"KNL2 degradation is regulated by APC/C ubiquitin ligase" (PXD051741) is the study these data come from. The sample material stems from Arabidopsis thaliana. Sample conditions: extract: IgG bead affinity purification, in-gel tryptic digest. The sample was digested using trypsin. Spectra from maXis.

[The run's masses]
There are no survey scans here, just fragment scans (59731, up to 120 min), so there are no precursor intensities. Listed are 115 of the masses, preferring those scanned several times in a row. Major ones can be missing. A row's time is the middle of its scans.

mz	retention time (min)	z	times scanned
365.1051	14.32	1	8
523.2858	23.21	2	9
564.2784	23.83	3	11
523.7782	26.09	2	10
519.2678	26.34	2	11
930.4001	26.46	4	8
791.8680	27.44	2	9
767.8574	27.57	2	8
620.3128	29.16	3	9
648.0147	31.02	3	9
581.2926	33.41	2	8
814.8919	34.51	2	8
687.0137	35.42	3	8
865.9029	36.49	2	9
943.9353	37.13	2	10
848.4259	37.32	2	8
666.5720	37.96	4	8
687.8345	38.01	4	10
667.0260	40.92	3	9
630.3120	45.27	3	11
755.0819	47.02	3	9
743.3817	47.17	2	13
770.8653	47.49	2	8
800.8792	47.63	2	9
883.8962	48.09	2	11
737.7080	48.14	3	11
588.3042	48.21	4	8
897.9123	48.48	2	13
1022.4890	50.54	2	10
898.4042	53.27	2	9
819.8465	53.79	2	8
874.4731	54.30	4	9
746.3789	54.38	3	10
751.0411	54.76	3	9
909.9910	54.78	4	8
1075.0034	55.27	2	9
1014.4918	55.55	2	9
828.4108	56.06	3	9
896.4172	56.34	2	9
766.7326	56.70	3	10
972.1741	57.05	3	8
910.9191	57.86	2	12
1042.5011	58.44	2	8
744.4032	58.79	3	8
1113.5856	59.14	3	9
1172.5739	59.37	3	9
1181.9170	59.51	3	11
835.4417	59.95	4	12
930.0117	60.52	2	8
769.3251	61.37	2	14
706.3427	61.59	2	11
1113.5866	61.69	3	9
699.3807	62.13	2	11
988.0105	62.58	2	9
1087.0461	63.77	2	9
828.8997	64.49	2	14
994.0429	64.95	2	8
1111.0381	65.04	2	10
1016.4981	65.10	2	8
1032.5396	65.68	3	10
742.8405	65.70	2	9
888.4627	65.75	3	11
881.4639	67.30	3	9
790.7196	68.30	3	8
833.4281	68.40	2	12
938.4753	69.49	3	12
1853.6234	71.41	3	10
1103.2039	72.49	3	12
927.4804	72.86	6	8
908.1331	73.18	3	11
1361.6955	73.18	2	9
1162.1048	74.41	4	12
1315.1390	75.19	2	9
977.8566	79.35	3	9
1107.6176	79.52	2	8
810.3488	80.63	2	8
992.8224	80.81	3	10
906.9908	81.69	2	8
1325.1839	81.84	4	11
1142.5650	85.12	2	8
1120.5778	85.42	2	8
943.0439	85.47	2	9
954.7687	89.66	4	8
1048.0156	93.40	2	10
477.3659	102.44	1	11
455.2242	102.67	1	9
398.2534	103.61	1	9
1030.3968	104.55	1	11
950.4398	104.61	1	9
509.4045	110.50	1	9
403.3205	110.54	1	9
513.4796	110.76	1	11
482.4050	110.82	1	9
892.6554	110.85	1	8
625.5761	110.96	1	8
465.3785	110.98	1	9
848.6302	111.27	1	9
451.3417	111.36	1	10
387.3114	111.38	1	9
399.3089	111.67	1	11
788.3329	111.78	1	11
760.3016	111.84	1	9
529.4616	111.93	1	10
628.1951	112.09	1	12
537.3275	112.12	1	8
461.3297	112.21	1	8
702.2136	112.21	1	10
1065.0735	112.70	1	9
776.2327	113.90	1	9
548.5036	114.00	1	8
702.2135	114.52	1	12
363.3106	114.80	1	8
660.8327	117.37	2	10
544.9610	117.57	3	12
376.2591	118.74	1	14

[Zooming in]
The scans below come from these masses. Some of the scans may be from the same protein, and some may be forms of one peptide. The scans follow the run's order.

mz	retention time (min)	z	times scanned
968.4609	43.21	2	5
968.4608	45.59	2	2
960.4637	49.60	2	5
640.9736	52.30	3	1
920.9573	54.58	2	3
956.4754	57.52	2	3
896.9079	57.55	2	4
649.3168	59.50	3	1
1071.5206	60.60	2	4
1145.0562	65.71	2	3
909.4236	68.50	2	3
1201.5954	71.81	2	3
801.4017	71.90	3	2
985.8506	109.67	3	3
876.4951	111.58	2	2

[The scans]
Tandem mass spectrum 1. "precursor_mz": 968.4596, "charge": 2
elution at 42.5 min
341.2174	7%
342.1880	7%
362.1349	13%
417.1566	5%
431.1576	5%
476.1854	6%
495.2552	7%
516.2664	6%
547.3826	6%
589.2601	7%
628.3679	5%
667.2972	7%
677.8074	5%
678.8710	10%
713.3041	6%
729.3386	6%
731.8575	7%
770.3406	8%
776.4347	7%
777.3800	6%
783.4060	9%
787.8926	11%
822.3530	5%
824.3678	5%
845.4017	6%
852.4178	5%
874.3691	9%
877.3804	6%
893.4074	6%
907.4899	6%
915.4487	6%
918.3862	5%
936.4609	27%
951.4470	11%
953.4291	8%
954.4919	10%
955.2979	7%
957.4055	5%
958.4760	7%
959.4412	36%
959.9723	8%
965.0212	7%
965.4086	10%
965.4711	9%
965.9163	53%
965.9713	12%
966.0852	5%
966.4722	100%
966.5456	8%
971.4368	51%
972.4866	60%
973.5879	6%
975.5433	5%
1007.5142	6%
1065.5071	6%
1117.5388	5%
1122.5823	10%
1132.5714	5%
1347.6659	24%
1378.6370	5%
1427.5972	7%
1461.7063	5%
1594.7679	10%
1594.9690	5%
Fragment assignments: 1007.5142 y8 | 1347.6659 y11 | 1461.7063 y12 | 787.8926 y13²⁺ | 852.4178 y14²⁺ | 362.1349 b3 | 589.2601 b5 | 495.2552 y8-H2O²⁺ | 936.4609 prec-CH4SO²⁺ | 959.4412 prec-H2O²⁺
Best candidate: TMEINPENSIM(ox)DELRK (prob. 0.90)
From: Heat shock protein 90-2 (HSP90-2, P55737) (or a close relative)

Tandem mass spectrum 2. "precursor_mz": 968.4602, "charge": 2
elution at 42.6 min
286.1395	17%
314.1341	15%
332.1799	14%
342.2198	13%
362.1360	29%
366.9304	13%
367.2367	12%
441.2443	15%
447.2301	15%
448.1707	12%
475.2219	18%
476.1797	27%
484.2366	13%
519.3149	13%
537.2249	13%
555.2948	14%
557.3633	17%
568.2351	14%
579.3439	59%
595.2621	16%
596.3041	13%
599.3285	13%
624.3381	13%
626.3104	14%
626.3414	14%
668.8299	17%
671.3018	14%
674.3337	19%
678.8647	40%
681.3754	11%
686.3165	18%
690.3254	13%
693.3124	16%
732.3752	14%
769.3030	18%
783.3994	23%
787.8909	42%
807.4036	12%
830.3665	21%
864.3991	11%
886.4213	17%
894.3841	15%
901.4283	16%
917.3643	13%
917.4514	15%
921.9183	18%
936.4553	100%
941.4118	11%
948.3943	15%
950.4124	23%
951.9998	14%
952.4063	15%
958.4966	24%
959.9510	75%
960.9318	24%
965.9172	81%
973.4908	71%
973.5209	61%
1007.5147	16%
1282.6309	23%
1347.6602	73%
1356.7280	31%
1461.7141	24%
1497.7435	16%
Same precursor as scan 1 and at about the same time. Recurring here: that scan's b3, y8, y11, y12 and y13²⁺.
Fragment assignments: 807.4036 y6 | 1007.5147 y8 | 1347.6602 y11 | 674.3337 y11²⁺ | 1461.7141 y12 | 787.8909 y13²⁺ | 362.1360 b3 | 475.2219 b4 | 686.3165 b6 | 447.2301 a4 | 936.4553 prec-CH4SO²⁺ | 959.9510 prec-NH3²⁺
Best candidate: TMEINPENSIM(ox)DELRK (prob. 0.90)
From: Heat shock protein 90-2 (HSP90-2, P55737) (or a close relative)

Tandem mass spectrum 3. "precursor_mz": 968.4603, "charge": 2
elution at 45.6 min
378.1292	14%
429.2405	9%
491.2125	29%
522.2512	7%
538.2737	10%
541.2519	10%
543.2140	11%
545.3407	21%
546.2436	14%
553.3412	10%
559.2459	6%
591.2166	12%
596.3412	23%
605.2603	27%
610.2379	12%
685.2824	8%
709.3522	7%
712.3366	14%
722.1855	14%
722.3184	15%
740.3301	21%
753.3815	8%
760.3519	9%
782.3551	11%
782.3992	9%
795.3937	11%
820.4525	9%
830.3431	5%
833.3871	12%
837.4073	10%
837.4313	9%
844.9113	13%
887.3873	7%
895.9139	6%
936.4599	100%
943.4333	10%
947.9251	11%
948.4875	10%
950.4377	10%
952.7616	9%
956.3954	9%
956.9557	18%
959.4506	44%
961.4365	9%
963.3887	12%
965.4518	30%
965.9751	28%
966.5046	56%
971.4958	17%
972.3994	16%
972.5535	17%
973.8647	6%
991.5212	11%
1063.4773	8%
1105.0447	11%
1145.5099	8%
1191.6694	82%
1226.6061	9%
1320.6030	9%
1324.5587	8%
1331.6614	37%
Fragment assignments: 545.3407 y4 | 991.5212 y8 | 1331.6614 y11 | 378.1292 b3 | 491.2125 b4 | 605.2603 b5 | 1145.5099 b10 | 685.2824 b6-NH3 | 936.4599 prec-CH4SO²⁺ | 959.4506 prec-H2O²⁺
Best candidate: TM(ox)EINPENSIMDELRK (prob. 0.90)
From: Heat shock protein 90-2 (HSP90-2, P55737) (or a close relative)

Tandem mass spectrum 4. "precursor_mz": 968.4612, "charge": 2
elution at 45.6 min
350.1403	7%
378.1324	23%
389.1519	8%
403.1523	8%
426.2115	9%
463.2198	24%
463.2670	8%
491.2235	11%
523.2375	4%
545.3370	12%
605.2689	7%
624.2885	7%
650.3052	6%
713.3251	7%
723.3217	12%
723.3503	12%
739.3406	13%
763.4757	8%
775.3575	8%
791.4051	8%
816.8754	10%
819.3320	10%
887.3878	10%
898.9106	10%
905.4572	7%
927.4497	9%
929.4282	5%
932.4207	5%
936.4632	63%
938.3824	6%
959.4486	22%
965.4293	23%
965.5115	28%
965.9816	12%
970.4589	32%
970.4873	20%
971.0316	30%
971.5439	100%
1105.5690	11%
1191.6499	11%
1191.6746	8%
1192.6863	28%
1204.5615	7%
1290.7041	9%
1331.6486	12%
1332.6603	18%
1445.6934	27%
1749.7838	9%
The same precursor as scan 3 and at about the same time. The peaks in common include scan 3's b3, b4, b5, y4 and y11.
Fragment assignments: 545.3370 y4 | 791.4051 y6 | 1105.5690 y9 | 1331.6486 y11 | 1445.6934 y12 | 723.3503 y12²⁺ | 378.1324 b3 | 491.2235 b4 | 605.2689 b5 | 350.1403 a3 | 463.2198 a4 | 936.4632 prec-CH4SO²⁺ | 959.4486 prec-H2O²⁺ | 1332.6603 y11+i
Best candidate: TM(ox)EINPENSIMDELRK (prob. 0.90)
From: Heat shock protein 90-2 (HSP90-2, P55737) (or a close relative)

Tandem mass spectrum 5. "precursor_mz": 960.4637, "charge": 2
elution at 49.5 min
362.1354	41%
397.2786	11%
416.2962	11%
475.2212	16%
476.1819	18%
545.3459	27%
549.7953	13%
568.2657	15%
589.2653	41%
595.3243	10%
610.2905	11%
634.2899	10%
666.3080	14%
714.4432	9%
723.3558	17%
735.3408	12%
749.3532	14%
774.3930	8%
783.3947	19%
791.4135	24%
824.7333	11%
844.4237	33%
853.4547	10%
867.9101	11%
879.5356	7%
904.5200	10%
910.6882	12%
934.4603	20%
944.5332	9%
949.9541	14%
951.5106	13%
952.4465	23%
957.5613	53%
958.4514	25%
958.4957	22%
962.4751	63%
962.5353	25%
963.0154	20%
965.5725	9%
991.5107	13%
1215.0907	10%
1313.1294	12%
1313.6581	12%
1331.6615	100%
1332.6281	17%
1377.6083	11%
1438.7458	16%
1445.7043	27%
Compared with scan 1, the neutral mass is about 15.99 Da lighter. Recurring here: scan 1's b3 and b5. Shifted by that mass, divided by the ion's charge: that scan's y8 to 991.5107, y11 to 1331.6615, y12 to 1445.7043, y14²⁺ to 844.4237.
Fragment assignments: 416.2962 y3 | 545.3459 y4 | 791.4135 y6 | 991.5107 y8 | 1331.6615 y11 | 1445.7043 y12 | 723.3558 y12²⁺ | 844.4237 y14²⁺ | 362.1354 b3 | 475.2212 b4 | 589.2653 b5 | 774.3930 y6-NH3 | 1313.6581 y11-H2O
Best candidate: TMEINPENSIMDELRK (prob. 0.99)
From: Heat shock protein 90-2 (HSP90-2, P55737) (or a close relative)

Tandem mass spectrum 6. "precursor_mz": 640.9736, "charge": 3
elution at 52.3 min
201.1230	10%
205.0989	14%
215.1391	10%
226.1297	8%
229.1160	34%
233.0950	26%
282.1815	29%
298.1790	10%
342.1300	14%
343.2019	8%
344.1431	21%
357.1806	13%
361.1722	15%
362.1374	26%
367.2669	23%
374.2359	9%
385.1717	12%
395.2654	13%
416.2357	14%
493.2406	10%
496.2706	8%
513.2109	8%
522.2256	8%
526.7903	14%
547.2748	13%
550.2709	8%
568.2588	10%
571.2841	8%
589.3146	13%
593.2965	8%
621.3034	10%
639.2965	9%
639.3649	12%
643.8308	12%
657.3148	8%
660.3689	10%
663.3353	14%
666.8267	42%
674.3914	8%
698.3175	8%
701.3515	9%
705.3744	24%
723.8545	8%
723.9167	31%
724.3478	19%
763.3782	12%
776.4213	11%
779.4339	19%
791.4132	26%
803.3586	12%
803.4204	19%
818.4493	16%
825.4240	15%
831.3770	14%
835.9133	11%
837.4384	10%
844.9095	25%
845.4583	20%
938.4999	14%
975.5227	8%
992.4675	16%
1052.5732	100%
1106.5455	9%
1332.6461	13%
Compared with scan 5, this peptide measures about 0.99 Da heavier. Recurring here: that scan's b3 and y6. Shifted by that mass, divided by the ion's charge: that scan's y11 to 1332.6461, y12²⁺ to 723.8545, y14²⁺ to 844.9095.
Fragment assignments: 660.3689 y5 | 791.4132 y6 | 496.2706 y8²⁺ | 1106.5455 y9 | 1332.6461 y11 | 666.8267 y11²⁺ | 723.8545 y12²⁺ | 844.9095 y14²⁺ | 233.0950 b2 | 362.1374 b3 | 835.9133 y14-H2O²⁺ | 205.0989 a2 | 342.1300 int PEN(deam)
Best candidate: TMEINPEN(deam)SIMDELRK (prob. 0.98)
From: Heat shock protein 90-2 (HSP90-2, P55737) (or a close relative)

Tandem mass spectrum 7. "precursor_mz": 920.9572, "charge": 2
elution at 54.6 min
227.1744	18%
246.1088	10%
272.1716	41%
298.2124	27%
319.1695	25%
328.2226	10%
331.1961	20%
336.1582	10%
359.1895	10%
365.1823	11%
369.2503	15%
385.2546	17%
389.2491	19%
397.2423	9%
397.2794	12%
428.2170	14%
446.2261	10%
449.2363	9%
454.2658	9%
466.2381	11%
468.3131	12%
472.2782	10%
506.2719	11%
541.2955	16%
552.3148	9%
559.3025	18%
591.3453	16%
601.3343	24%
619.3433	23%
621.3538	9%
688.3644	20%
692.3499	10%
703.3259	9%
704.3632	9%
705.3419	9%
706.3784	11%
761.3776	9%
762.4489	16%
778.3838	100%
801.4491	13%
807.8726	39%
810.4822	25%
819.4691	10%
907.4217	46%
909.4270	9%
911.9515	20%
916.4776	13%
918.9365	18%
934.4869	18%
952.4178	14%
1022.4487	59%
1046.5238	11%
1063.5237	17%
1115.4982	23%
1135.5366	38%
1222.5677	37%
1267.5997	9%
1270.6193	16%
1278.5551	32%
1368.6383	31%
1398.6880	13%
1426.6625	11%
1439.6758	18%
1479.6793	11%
Fragment assignments: 319.1695 y3 | 466.2381 y4 | 778.3838 y7 | 907.4217 y8 | 1022.4487 y9 | 1135.5366 y10 | 1222.5677 y11 | 1426.6625 y13 | 807.8726 y15²⁺ | 227.1744 b2 | 328.2226 b3 | 472.2782 b5 | 619.3433 b6 | 706.3784 b7 | 819.4691 b8 | 934.4869 b9 | 1063.5237 b10 | 397.2423 b4-H2O | 454.2658 b5-H2O | 601.3343 b6-H2O | 688.3644 b7-H2O | 801.4491 b8-H2O | 916.4776 b9-H2O | 591.3453 a6 | 911.9515 prec-H2O²⁺ | 246.1088 int TSG | 359.1895 int LTSG
Best candidate: LLTSGFSLDEPNTFGSR (prob. 0.99)
From: Heat shock protein 90-2 (HSP90-2, P55737) (or a close relative)

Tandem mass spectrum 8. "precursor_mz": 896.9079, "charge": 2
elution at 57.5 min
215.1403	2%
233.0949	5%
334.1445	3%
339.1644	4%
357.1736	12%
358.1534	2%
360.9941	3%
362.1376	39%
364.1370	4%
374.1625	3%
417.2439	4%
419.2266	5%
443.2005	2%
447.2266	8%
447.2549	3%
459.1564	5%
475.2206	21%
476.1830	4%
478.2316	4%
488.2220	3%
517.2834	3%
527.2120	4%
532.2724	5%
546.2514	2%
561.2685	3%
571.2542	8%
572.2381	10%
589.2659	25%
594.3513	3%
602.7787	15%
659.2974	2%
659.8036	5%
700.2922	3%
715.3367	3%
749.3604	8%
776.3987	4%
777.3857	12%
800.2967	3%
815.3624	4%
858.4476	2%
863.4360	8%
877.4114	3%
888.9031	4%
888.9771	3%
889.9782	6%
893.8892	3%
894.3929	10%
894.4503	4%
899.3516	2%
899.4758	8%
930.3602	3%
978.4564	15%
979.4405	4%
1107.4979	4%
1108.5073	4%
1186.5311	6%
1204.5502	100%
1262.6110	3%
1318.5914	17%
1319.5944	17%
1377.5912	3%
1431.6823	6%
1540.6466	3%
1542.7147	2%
Relative to scan 6, this peptide measures about 128.10 Da lighter. The peaks in common include scan 6's b2 and b3. Moved by the same mass, divided by the ion's charge: scan 6's y5 to 532.2724 (y4 here), y9 to 978.4564 (y8 here), y11 to 1204.5502 (y10 here), y11²⁺ to 602.7787 (y10²⁺ here), y12²⁺ to 659.8036 (y11²⁺ here).
Fragment assignments: 417.2439 y3 | 532.2724 y4 | 776.3987 y6 | 863.4360 y7 | 978.4564 y8 | 1107.4979 y9 | 1204.5502 y10 | 602.7787 y10²⁺ | 1318.5914 y11 | 659.8036 y11²⁺ | 1431.6823 y12 | 233.0949 b2 | 362.1376 b3 | 475.2206 b4 | 589.2659 b5 | 815.3624 b7 | 1186.5311 y10-H2O | 1542.7147 y13-H2O | 571.2542 b5-H2O | 572.2381 b5-NH3 | 334.1445 a3 | 447.2266 a4 | 561.2685 a5 | 339.1644 int EIN-H2O | 357.1736 int EIN | 1108.5073 y9+i | 1319.5944 y11+i
Best candidate: TMEINPEN(deam)SIMDELR (prob. 0.99)
From: Heat shock protein 90-2 (HSP90-2, P55737) (or a close relative)

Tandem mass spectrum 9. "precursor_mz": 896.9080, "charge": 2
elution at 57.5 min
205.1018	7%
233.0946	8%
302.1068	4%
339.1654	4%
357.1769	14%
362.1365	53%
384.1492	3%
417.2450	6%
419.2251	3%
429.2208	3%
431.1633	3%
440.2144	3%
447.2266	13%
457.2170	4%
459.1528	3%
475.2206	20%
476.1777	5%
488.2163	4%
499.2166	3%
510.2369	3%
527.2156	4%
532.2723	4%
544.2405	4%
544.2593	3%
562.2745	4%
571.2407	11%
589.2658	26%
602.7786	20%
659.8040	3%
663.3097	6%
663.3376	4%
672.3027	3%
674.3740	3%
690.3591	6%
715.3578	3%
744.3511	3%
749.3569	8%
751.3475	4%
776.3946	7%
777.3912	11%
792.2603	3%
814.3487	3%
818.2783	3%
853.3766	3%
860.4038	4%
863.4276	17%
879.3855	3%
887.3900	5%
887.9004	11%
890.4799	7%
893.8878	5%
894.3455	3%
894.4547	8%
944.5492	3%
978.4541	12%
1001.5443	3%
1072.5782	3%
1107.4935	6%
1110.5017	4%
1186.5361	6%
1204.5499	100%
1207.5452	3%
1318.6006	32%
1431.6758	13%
Same precursor as scan 8 and at about the same time. Shared peaks include scan 8's y7, y8, y9, y10, y10²⁺, y11, y11²⁺ and y12.
Fragment assignments: 417.2450 y3 | 532.2723 y4 | 663.3097 y5 | 776.3946 y6 | 863.4276 y7 | 978.4541 y8 | 1107.4935 y9 | 1204.5499 y10 | 602.7786 y10²⁺ | 1318.6006 y11 | 659.8040 y11²⁺ | 1431.6758 y12 | 233.0946 b2 | 362.1365 b3 | 475.2206 b4 | 589.2658 b5 | 1186.5361 y10-H2O | 205.1018 a2 | 447.2266 a4 | 887.9004 prec-H2O²⁺ | 339.1654 int EIN-H2O | 357.1769 int EIN | 488.2163 int MEIN
Best candidate: TMEINPEN(deam)SIMDELR (prob. 0.99)
From: Heat shock protein 90-2 (HSP90-2, P55737) (or a close relative)

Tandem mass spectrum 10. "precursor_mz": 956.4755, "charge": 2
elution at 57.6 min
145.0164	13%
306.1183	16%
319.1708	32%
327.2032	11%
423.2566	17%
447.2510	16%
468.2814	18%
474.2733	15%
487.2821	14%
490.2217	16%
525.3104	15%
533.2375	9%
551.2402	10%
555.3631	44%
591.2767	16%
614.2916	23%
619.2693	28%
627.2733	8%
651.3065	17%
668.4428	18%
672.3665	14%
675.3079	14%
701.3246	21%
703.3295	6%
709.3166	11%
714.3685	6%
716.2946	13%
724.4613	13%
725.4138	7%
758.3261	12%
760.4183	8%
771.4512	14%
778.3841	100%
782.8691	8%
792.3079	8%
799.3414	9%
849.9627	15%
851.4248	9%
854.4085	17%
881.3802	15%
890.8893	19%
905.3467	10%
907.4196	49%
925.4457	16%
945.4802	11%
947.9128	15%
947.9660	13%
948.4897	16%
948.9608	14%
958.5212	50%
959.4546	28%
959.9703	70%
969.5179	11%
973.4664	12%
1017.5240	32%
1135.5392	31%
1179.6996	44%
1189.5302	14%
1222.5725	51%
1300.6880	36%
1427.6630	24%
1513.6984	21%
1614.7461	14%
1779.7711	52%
Relative to scan 7, the neutral mass is about 71.04 Da heavier. Shared peaks include that scan's y3, y7, y8, y10 and y11.
Fragment assignments: 319.1708 y3 | 778.3841 y7 | 907.4196 y8 | 1135.5392 y10 | 1222.5725 y11 | 1513.6984 y14 | 1614.7461 y15 | 468.2814 b5-H2O | 525.3104 b6-H2O | 672.3665 b7-H2O | 947.9660 prec-NH3²⁺
Best candidate: ALLTSGFSLDEPNTFGSR (prob. 0.90)
From: Heat shock protein 90-2 (HSP90-2, P55737) (or a close relative)

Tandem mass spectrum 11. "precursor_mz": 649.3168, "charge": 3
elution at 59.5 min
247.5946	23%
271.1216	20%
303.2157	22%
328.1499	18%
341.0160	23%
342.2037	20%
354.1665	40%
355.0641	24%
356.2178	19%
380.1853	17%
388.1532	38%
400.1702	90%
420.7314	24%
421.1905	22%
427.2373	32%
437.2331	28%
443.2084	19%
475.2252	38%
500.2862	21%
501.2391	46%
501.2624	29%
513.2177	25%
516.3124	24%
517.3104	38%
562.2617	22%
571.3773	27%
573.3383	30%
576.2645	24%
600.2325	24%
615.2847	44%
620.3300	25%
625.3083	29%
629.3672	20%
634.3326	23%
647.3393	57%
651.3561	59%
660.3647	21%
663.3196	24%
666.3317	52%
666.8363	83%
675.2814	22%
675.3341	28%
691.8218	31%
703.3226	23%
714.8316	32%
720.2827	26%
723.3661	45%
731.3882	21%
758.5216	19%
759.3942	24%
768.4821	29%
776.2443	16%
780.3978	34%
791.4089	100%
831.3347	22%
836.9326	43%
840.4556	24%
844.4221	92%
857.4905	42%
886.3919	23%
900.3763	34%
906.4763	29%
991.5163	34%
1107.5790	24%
Against scan 5, this peptide measures about 26.02 Da heavier. Shared peaks include that scan's y6, y8, y12²⁺ and y14²⁺. Moved by the same mass: scan 5's b3 to 388.1532, b4 to 501.2391, b5 to 615.2847.
Fragment assignments: 303.2157 y2 | 660.3647 y5 | 791.4089 y6 | 991.5163 y8 | 666.3317 y11²⁺ | 723.3661 y12²⁺ | 844.4221 y14²⁺ | 388.1532 b3 | 501.2391 b4 | 615.2847 b5 | 714.8316 y12-NH3²⁺ | 666.8363 y11²⁺+i
Best candidate: (+26)-TMEINPENSIMDELRK (prob. 0.90)
From: Heat shock protein 90-2 (HSP90-2, P55737) (or a close relative)

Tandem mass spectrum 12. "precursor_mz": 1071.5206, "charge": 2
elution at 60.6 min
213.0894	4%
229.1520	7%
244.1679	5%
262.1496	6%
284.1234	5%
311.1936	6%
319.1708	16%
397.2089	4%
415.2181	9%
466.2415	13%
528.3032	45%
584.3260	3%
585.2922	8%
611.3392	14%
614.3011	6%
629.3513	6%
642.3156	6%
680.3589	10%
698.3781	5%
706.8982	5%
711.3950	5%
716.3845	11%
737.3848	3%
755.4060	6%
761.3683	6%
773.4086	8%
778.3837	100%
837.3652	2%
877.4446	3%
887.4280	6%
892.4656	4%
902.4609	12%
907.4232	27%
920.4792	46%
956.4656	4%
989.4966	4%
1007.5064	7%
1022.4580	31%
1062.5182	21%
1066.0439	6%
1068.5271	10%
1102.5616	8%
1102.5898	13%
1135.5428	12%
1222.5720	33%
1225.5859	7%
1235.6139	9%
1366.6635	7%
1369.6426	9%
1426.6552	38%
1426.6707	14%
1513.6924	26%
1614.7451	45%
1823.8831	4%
Compared with scan 10, this peptide measures about 230.09 Da heavier. The peaks in common include scan 10's y3, y7, y8, y10, y11, y14 and y15.
Fragment assignments: 262.1496 y2 | 319.1708 y3 | 466.2415 y4 | 778.3837 y7 | 907.4232 y8 | 1022.4580 y9 | 1135.5428 y10 | 1222.5720 y11 | 1369.6426 y12 | 1426.6552 y13 | 1513.6924 y14 | 1614.7451 y15 | 956.4656 y18²⁺ | 415.2181 b4 | 528.3032 b5 | 629.3513 b6 | 716.3845 b7 | 773.4086 b8 | 920.4792 b9 | 1007.5064 b10 | 1235.6139 b12 | 1823.8831 b17 | 761.3683 y7-NH3 | 213.0894 b2-H2O | 284.1234 b3-H2O | 397.2089 b4-H2O | 611.3392 b6-H2O | 698.3781 b7-H2O | 755.4060 b8-H2O | 902.4609 b9-H2O | 989.4966 b10-H2O | 1102.5898 b11-H2O | 1062.5182 prec-H2O²⁺
Best candidate: ETALLTSGFSLDEPNTFGSR (prob. 0.99)
From: Heat shock protein 90-2 (HSP90-2, P55737) (or a close relative)

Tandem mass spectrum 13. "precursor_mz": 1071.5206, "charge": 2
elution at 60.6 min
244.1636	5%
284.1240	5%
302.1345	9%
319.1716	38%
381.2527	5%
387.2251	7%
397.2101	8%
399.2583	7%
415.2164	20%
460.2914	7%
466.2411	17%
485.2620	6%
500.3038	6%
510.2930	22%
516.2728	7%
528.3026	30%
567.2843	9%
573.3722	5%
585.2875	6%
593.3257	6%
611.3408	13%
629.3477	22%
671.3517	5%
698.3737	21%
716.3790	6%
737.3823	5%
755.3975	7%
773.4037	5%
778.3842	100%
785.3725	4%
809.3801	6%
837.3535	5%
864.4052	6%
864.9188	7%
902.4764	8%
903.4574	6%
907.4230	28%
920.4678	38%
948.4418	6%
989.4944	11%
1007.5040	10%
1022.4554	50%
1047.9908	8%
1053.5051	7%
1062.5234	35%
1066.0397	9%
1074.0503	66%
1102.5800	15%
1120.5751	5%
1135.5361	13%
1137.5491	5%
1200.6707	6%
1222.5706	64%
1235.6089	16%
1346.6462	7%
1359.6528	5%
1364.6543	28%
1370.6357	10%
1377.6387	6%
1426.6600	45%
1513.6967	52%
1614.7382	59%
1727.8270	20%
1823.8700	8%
The same precursor as scan 12 and at about the same time. Recurring here: that scan's y7, y8, y9, y10, y11, y13, y14 and y15.
Fragment assignments: 319.1716 y3 | 466.2411 y4 | 567.2843 y5 | 778.3842 y7 | 907.4230 y8 | 1022.4554 y9 | 1135.5361 y10 | 1222.5706 y11 | 1426.6600 y13 | 1513.6967 y14 | 1614.7382 y15 | 1727.8270 y16 | 864.4052 y16²⁺ | 302.1345 b3 | 415.2164 b4 | 528.3026 b5 | 629.3477 b6 | 716.3790 b7 | 773.4037 b8 | 920.4678 b9 | 1007.5040 b10 | 1120.5751 b11 | 1235.6089 b12 | 1364.6543 b13 | 1823.8700 b17 | 284.1240 b3-H2O | 397.2101 b4-H2O | 510.2930 b5-H2O | 611.3408 b6-H2O | 698.3737 b7-H2O | 755.3975 b8-H2O | 989.4944 b10-H2O | 1102.5800 b11-H2O | 1346.6462 b13-H2O | 387.2251 a4 | 500.3038 a5 | 1062.5234 prec-H2O²⁺ | 399.2583 int TALL
Best candidate: ETALLTSGFSLDEPNTFGSR (prob. 0.99)
From: Heat shock protein 90-2 (HSP90-2, P55737) (or a close relative)

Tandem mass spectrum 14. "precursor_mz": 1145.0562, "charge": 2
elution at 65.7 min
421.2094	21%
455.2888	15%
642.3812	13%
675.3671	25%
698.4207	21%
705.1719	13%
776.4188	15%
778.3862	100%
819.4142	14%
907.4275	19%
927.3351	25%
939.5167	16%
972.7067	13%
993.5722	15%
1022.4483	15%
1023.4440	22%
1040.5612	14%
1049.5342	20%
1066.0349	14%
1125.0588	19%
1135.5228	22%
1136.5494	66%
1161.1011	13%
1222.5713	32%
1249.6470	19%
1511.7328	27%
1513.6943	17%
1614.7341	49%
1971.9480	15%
Compared with scan 12, the neutral mass is about 147.07 Da heavier. Recurring here: that scan's y7, y8, y9, y10, y11, y14 and y15. Shifted by that mass: that scan's b5 to 675.3671 (b6 here), b6 to 776.4188 (b7 here).
Fragment assignments: 778.3862 y7 | 907.4275 y8 | 1022.4483 y9 | 1135.5228 y10 | 1222.5713 y11 | 1513.6943 y14 | 1614.7341 y15 | 675.3671 b6 | 776.4188 b7 | 1511.7328 b14 | 1049.5342 b10-H2O | 1249.6470 b12-H2O | 1136.5494 prec-NH3²⁺
Best candidate: FETALLTSGFSLDEPNTFGSR (prob. 0.90)
From: Heat shock protein 90-2 (HSP90-2, P55737) (or a close relative)

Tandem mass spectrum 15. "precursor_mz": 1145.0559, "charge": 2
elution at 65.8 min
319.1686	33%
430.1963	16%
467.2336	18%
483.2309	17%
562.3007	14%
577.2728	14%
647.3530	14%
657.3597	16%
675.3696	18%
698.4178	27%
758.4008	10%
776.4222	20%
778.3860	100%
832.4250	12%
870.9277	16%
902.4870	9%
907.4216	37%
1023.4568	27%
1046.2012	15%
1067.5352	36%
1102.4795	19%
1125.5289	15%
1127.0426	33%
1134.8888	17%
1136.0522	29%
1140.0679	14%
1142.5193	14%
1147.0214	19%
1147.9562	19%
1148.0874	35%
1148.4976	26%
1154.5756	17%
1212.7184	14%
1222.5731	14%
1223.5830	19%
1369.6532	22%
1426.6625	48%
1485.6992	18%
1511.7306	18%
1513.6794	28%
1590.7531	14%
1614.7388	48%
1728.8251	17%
The same precursor as scan 14 and at about the same time. The peaks in common include scan 14's b6, b7, b14, y7, y8, y11, y14 and y15.
Fragment assignments: 319.1686 y3 | 778.3860 y7 | 907.4216 y8 | 1222.5731 y11 | 1369.6532 y12 | 1426.6625 y13 | 1513.6794 y14 | 1614.7388 y15 | 675.3696 b6 | 776.4222 b7 | 1067.5352 b10 | 1154.5756 b11 | 1511.7306 b14 | 657.3597 b6-H2O | 758.4008 b7-H2O | 1590.7531 b15-H2O | 1136.0522 prec-H2O²⁺ | 1223.5830 y11+i
Best candidate: FETALLTSGFSLDEPNTFGSR (prob. 0.90)
From: Heat shock protein 90-2 (HSP90-2, P55737) (or a close relative)

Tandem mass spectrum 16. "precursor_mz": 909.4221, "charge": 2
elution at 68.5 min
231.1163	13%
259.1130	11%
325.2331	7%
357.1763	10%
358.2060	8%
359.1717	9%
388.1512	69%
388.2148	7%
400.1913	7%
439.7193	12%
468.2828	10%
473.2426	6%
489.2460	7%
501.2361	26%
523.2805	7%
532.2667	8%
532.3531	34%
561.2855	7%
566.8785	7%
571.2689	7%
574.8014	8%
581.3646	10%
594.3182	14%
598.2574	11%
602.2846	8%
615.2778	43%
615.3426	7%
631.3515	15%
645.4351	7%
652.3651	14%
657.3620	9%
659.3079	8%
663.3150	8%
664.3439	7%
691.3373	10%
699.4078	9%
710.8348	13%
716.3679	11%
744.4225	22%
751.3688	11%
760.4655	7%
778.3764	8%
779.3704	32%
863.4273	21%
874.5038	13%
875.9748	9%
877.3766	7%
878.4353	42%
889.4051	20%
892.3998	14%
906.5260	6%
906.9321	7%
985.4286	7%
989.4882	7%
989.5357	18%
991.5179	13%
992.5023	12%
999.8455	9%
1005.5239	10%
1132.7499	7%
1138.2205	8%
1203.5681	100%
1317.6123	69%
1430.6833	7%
Relative to scan 11, this peptide measures about 128.10 Da lighter. The peaks in common include that scan's b3, b4 and b5. Moved by the same mass, divided by the ion's charge: that scan's y5 to 532.2667 (y4 here), y6 to 663.3150 (y5 here), y8 to 863.4273 (y7 here), y11²⁺ to 602.2846 (y10²⁺ here), y12²⁺ to 659.3079 (y11²⁺ here).
Fragment assignments: 532.2667 y4 | 663.3150 y5 | 863.4273 y7 | 489.2460 y8²⁺ | 1203.5681 y10 | 602.2846 y10²⁺ | 1317.6123 y11 | 659.3079 y11²⁺ | 1430.6833 y12 | 259.1130 b2 | 388.1512 b3 | 501.2361 b4 | 615.2778 b5 | 598.2574 b5-NH3 | 231.1163 a2 | 473.2426 a4 | 357.1763 int EIN
Best candidate: (+26)-TMEINPENSIMDELR (prob. 0.85)
From: Heat shock protein 90-2 (HSP90-2, P55737) (or a close relative)

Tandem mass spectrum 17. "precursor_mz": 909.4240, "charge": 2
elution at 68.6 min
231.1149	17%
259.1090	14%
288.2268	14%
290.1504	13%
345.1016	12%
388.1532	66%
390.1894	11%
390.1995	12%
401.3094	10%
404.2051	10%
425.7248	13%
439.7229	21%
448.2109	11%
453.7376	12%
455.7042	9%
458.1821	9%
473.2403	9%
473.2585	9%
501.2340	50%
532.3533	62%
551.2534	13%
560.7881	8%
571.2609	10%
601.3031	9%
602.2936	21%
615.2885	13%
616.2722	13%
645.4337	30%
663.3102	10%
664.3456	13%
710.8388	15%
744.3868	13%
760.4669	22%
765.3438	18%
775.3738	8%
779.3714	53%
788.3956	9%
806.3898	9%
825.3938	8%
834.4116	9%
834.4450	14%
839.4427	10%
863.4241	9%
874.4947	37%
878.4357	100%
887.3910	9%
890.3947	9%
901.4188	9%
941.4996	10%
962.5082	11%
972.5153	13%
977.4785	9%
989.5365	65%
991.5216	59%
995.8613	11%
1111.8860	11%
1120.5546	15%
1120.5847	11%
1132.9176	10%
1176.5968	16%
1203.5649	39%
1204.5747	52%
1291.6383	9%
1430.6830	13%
The same precursor as scan 16 and at about the same time. The peaks in common include that scan's b3, b4, b5, y5, y7, y10, y10²⁺ and y12.
Fragment assignments: 663.3102 y5 | 863.4241 y7 | 977.4785 y8 | 1203.5649 y10 | 602.2936 y10²⁺ | 1430.6830 y12 | 259.1090 b2 | 388.1532 b3 | 501.2340 b4 | 615.2885 b5 | 231.1149 a2 | 473.2403 a4 | 1204.5747 y10+i
Best candidate: (+26)-TMEINPENSIMDELR (prob. 0.90)
From: Heat shock protein 90-2 (HSP90-2, P55737) (or a close relative)

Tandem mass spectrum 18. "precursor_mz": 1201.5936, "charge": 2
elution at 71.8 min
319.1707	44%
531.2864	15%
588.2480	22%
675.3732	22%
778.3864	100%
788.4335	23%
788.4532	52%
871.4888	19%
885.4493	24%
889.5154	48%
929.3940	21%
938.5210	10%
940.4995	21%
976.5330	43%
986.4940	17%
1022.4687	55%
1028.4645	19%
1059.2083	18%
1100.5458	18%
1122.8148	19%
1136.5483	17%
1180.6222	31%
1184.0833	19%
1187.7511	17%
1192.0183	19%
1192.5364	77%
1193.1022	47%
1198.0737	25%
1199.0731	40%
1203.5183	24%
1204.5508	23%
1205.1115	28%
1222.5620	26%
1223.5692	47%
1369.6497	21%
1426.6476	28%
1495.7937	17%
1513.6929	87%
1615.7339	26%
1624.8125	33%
Against scan 14, the neutral mass is about 113.07 Da heavier. Recurring here: scan 14's y7, y9, y11 and y14. Moved by the same mass: that scan's b6 to 788.4532 (b7 here), b14 to 1624.8125 (b15 here).
Fragment assignments: 319.1707 y3 | 778.3864 y7 | 1022.4687 y9 | 1222.5620 y11 | 1369.6497 y12 | 1426.6476 y13 | 1513.6929 y14 | 675.3732 b6 | 788.4532 b7 | 889.5154 b8 | 976.5330 b9 | 1180.6222 b11 | 1495.7937 b14 | 1624.8125 b15 | 1204.5508 y11-H2O | 1136.5483 y21-NH3²⁺ | 871.4888 b8-H2O | 1193.1022 prec-NH3²⁺
Best candidate: LFETALLTSGFSLDEPNTFGSR (prob. 0.90)
From: Heat shock protein 90-2 (HSP90-2, P55737) (or a close relative)

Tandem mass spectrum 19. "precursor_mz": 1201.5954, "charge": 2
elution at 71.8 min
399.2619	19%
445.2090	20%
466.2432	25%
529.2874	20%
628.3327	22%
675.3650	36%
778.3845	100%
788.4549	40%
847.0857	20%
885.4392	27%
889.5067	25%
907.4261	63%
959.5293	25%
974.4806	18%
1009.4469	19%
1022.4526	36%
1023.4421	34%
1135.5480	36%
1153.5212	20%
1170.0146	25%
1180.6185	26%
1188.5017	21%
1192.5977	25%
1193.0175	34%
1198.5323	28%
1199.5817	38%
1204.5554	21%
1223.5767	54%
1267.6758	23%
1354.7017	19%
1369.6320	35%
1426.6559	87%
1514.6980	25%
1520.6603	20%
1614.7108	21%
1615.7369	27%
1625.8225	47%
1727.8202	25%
Same precursor as scan 18 and at about the same time. Shared peaks include that scan's b6, b7, b8, b11, y7, y9, y12 and y13.
Fragment assignments: 466.2432 y4 | 778.3845 y7 | 907.4261 y8 | 1022.4526 y9 | 1135.5480 y10 | 1369.6320 y12 | 1426.6559 y13 | 1614.7108 y15 | 1727.8202 y16 | 675.3650 b6 | 788.4549 b7 | 889.5067 b8 | 1180.6185 b11 | 1267.6758 b12 | 1204.5554 y11-H2O | 1192.5977 prec-H2O²⁺ | 399.2619 int TALL
Best candidate: LFETALLTSGFSLDEPNTFGSR (prob. 0.99)
From: Heat shock protein 90-2 (HSP90-2, P55737) (or a close relative)

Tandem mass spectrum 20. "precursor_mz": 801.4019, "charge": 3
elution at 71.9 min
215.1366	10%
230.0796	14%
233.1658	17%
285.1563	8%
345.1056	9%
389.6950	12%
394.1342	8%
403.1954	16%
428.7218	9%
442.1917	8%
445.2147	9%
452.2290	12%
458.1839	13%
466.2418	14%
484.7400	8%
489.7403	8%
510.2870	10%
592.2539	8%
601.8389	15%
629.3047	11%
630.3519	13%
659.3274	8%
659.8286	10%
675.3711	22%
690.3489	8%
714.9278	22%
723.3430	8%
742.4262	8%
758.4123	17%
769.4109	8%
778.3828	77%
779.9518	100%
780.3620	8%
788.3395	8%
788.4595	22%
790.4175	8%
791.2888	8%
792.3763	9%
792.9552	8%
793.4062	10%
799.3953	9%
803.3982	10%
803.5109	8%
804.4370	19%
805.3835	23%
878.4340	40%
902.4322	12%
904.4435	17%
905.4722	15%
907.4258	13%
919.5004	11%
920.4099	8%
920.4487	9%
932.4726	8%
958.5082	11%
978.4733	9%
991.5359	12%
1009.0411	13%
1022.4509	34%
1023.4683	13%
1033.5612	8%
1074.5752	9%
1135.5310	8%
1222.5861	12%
The same neutral mass as scan 19, at another charge and at about the same time. Recurring here: that scan's b6, b7, y4, y7, y8, y9 and y10.
Fragment assignments: 466.2418 y4 | 778.3828 y7 | 389.6950 y7²⁺ | 907.4258 y8 | 1022.4509 y9 | 1135.5310 y10 | 1222.5861 y11 | 675.3711 b6 | 788.4595 b7 | 1033.5612 b10 | 445.2147 y8-H2O²⁺ | 233.1658 a2 | 442.1917 int EPNT
Best candidate: LFETALLTSGFSLDEPNTFGSR (prob. 0.90)
From: Heat shock protein 90-2 (HSP90-2, P55737) (or a close relative)

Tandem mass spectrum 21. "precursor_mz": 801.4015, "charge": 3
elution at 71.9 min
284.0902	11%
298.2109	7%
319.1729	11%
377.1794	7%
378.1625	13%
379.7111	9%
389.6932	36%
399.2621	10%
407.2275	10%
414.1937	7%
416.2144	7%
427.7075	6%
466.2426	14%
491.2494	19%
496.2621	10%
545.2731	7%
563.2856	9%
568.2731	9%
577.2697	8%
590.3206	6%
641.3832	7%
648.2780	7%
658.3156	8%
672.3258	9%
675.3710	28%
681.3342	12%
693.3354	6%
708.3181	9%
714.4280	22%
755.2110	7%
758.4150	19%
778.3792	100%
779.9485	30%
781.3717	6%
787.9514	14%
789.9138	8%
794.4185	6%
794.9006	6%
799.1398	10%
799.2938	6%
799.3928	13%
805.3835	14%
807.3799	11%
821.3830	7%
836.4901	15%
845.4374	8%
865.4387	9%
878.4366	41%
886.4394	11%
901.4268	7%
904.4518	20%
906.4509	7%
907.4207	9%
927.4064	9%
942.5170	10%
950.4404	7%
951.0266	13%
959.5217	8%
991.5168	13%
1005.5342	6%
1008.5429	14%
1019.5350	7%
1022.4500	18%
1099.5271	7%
The same precursor as scan 20 and at about the same time. The peaks in common include that scan's b6, y4, y7, y7²⁺, y8 and y9.
Fragment assignments: 319.1729 y3 | 466.2426 y4 | 681.3342 y6 | 778.3792 y7 | 389.6932 y7²⁺ | 907.4207 y8 | 1022.4500 y9 | 568.2731 y10²⁺ | 491.2494 b4 | 675.3710 b6 | 298.2109 int ALL | 378.1625 int FET | 399.2621 int TALL
Best candidate: LFETALLTSGFSLDEPNTFGSR (prob. 0.90)
From: Heat shock protein 90-2 (HSP90-2, P55737) (or a close relative)

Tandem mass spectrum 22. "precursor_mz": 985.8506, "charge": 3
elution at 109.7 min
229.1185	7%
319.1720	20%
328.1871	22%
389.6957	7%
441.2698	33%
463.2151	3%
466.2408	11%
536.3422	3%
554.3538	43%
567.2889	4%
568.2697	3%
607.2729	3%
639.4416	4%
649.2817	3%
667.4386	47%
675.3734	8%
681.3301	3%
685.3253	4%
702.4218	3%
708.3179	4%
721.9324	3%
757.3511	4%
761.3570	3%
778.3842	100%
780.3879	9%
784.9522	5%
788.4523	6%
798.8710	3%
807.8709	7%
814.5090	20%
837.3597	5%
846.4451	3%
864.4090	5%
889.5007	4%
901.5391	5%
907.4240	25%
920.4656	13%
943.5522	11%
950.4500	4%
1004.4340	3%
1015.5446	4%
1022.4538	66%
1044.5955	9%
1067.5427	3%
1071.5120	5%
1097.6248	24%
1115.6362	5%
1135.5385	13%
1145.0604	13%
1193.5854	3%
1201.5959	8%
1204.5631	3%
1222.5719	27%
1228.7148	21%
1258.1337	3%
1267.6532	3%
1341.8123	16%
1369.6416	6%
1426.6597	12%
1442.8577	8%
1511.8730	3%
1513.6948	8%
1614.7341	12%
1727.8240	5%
Compared with scan 20, this peptide measures about 553.35 Da heavier. Recurring here: that scan's y4, y7, y7²⁺, y8, y9, y10 and y11. Moved by the same mass: scan 20's b6 to 1228.7148 (b11 here), b7 to 1341.8123 (b12 here).
Fragment assignments: 319.1720 y3 | 466.2408 y4 | 567.2889 y5 | 681.3301 y6 | 778.3842 y7 | 389.6957 y7²⁺ | 907.4240 y8 | 1022.4538 y9 | 1135.5385 y10 | 568.2697 y10²⁺ | 1222.5719 y11 | 1369.6416 y12 | 685.3253 y12²⁺ | 1426.6597 y13 | 1513.6948 y14 | 757.3511 y14²⁺ | 1614.7341 y15 | 807.8709 y15²⁺ | 1727.8240 y16 | 864.4090 y16²⁺ | 1071.5120 y20²⁺ | 1145.0604 y21²⁺ | 1201.5959 y22²⁺ | 1258.1337 y23²⁺ | 229.1185 b2 | 328.1871 b3 | 441.2698 b4 | 554.3538 b5 | 667.4386 b6 | 814.5090 b7 | 943.5522 b8 | 1044.5955 b9 | 1115.6362 b10 | 1228.7148 b11 | 1341.8123 b12 | 1442.8577 b13 | 761.3570 y7-NH3 | 1004.4340 y9-H2O | 1204.5631 y11-H2O | 798.8710 y15-H2O²⁺ | 536.3422 b5-H2O | 1097.6248 b10-H2O | 1511.8730 b14-H2O | 639.4416 a6 | 463.2151 int FSLD
Best candidate: DLVLLLFETALLTSGFSLDEPNTFGSR (prob. 0.99)
From: Heat shock protein 90-2 (HSP90-2, P55737) (or a close relative)

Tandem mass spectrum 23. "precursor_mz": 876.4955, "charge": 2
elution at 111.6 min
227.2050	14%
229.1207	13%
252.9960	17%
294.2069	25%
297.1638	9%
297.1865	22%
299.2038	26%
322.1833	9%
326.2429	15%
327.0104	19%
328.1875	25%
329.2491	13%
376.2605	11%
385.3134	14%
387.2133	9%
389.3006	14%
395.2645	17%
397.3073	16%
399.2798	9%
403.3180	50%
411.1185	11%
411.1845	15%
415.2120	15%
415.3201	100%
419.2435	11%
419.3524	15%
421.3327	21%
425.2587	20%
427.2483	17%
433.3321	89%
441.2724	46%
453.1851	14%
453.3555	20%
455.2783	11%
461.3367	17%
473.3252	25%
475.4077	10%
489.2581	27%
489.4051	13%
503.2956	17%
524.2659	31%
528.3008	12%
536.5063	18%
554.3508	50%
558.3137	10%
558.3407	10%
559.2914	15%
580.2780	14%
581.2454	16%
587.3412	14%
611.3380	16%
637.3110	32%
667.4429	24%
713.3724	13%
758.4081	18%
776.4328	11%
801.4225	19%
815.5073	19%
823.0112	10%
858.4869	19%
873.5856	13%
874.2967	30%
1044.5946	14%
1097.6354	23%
Against scan 22, the neutral mass is about 1203.55 Da lighter. Recurring here: that scan's b2, b3, b4, b5, b6 and b9. Shifted by that mass: that scan's y15 to 411.1845 (y4 here), y16 to 524.2659 (y5 here).
Fragment assignments: 411.1845 y4 | 524.2659 y5 | 229.1207 b2 | 328.1875 b3 | 441.2724 b4 | 554.3508 b5 | 667.4429 b6 | 1044.5946 b9 | 1097.6354 b10-H2O
Best candidate: DLVLLLFETALLTSGF (prob. 0.99)
From: Heat shock protein 90-2 (HSP90-2, P55737) (or a close relative)

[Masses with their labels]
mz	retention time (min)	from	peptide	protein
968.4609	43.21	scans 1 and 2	TMEINPENSIM(ox)DELRK	HSP90-2 (or a close relative)
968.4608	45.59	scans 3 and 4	TM(ox)EINPENSIMDELRK	HSP90-2 (or a close relative)
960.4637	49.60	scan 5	TMEINPENSIMDELRK	HSP90-2 (or a close relative)
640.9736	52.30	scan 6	TMEINPEN(deam)SIMDELRK	HSP90-2 (or a close relative)
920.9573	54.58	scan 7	LLTSGFSLDEPNTFGSR	HSP90-2 (or a close relative)
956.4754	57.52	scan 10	ALLTSGFSLDEPNTFGSR	HSP90-2 (or a close relative)
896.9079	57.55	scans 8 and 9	TMEINPEN(deam)SIMDELR	HSP90-2 (or a close relative)
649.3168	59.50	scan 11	(+26)-TMEINPENSIMDELRK	HSP90-2 (or a close relative)
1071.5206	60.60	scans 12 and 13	ETALLTSGFSLDEPNTFGSR	HSP90-2 (or a close relative)
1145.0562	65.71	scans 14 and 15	FETALLTSGFSLDEPNTFGSR	HSP90-2 (or a close relative)
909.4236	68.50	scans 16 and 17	(+26)-TMEINPENSIMDELR	HSP90-2 (or a close relative)
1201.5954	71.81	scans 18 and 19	LFETALLTSGFSLDEPNTFGSR	HSP90-2 (or a close relative)
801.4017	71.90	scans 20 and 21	LFETALLTSGFSLDEPNTFGSR	HSP90-2 (or a close relative)
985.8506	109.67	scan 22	DLVLLLFETALLTSGFSLDEPNTFGSR	HSP90-2 (or a close relative)
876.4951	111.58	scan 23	DLVLLLFETALLTSGF	HSP90-2 (or a close relative)

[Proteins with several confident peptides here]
- Scans 1, 2, 3, 4, 5, 6, 7, 8, 9, 10, 11, 12, 13, 14, 15, 16, 17, 18, 19, 20, 21, 22 and 23: 9 peptides of Heat shock protein 90-2 (HSP90-2, P55737). These scans cover residues 604-619 and 632-658 of its 699 residues. Each could also come from a close relative.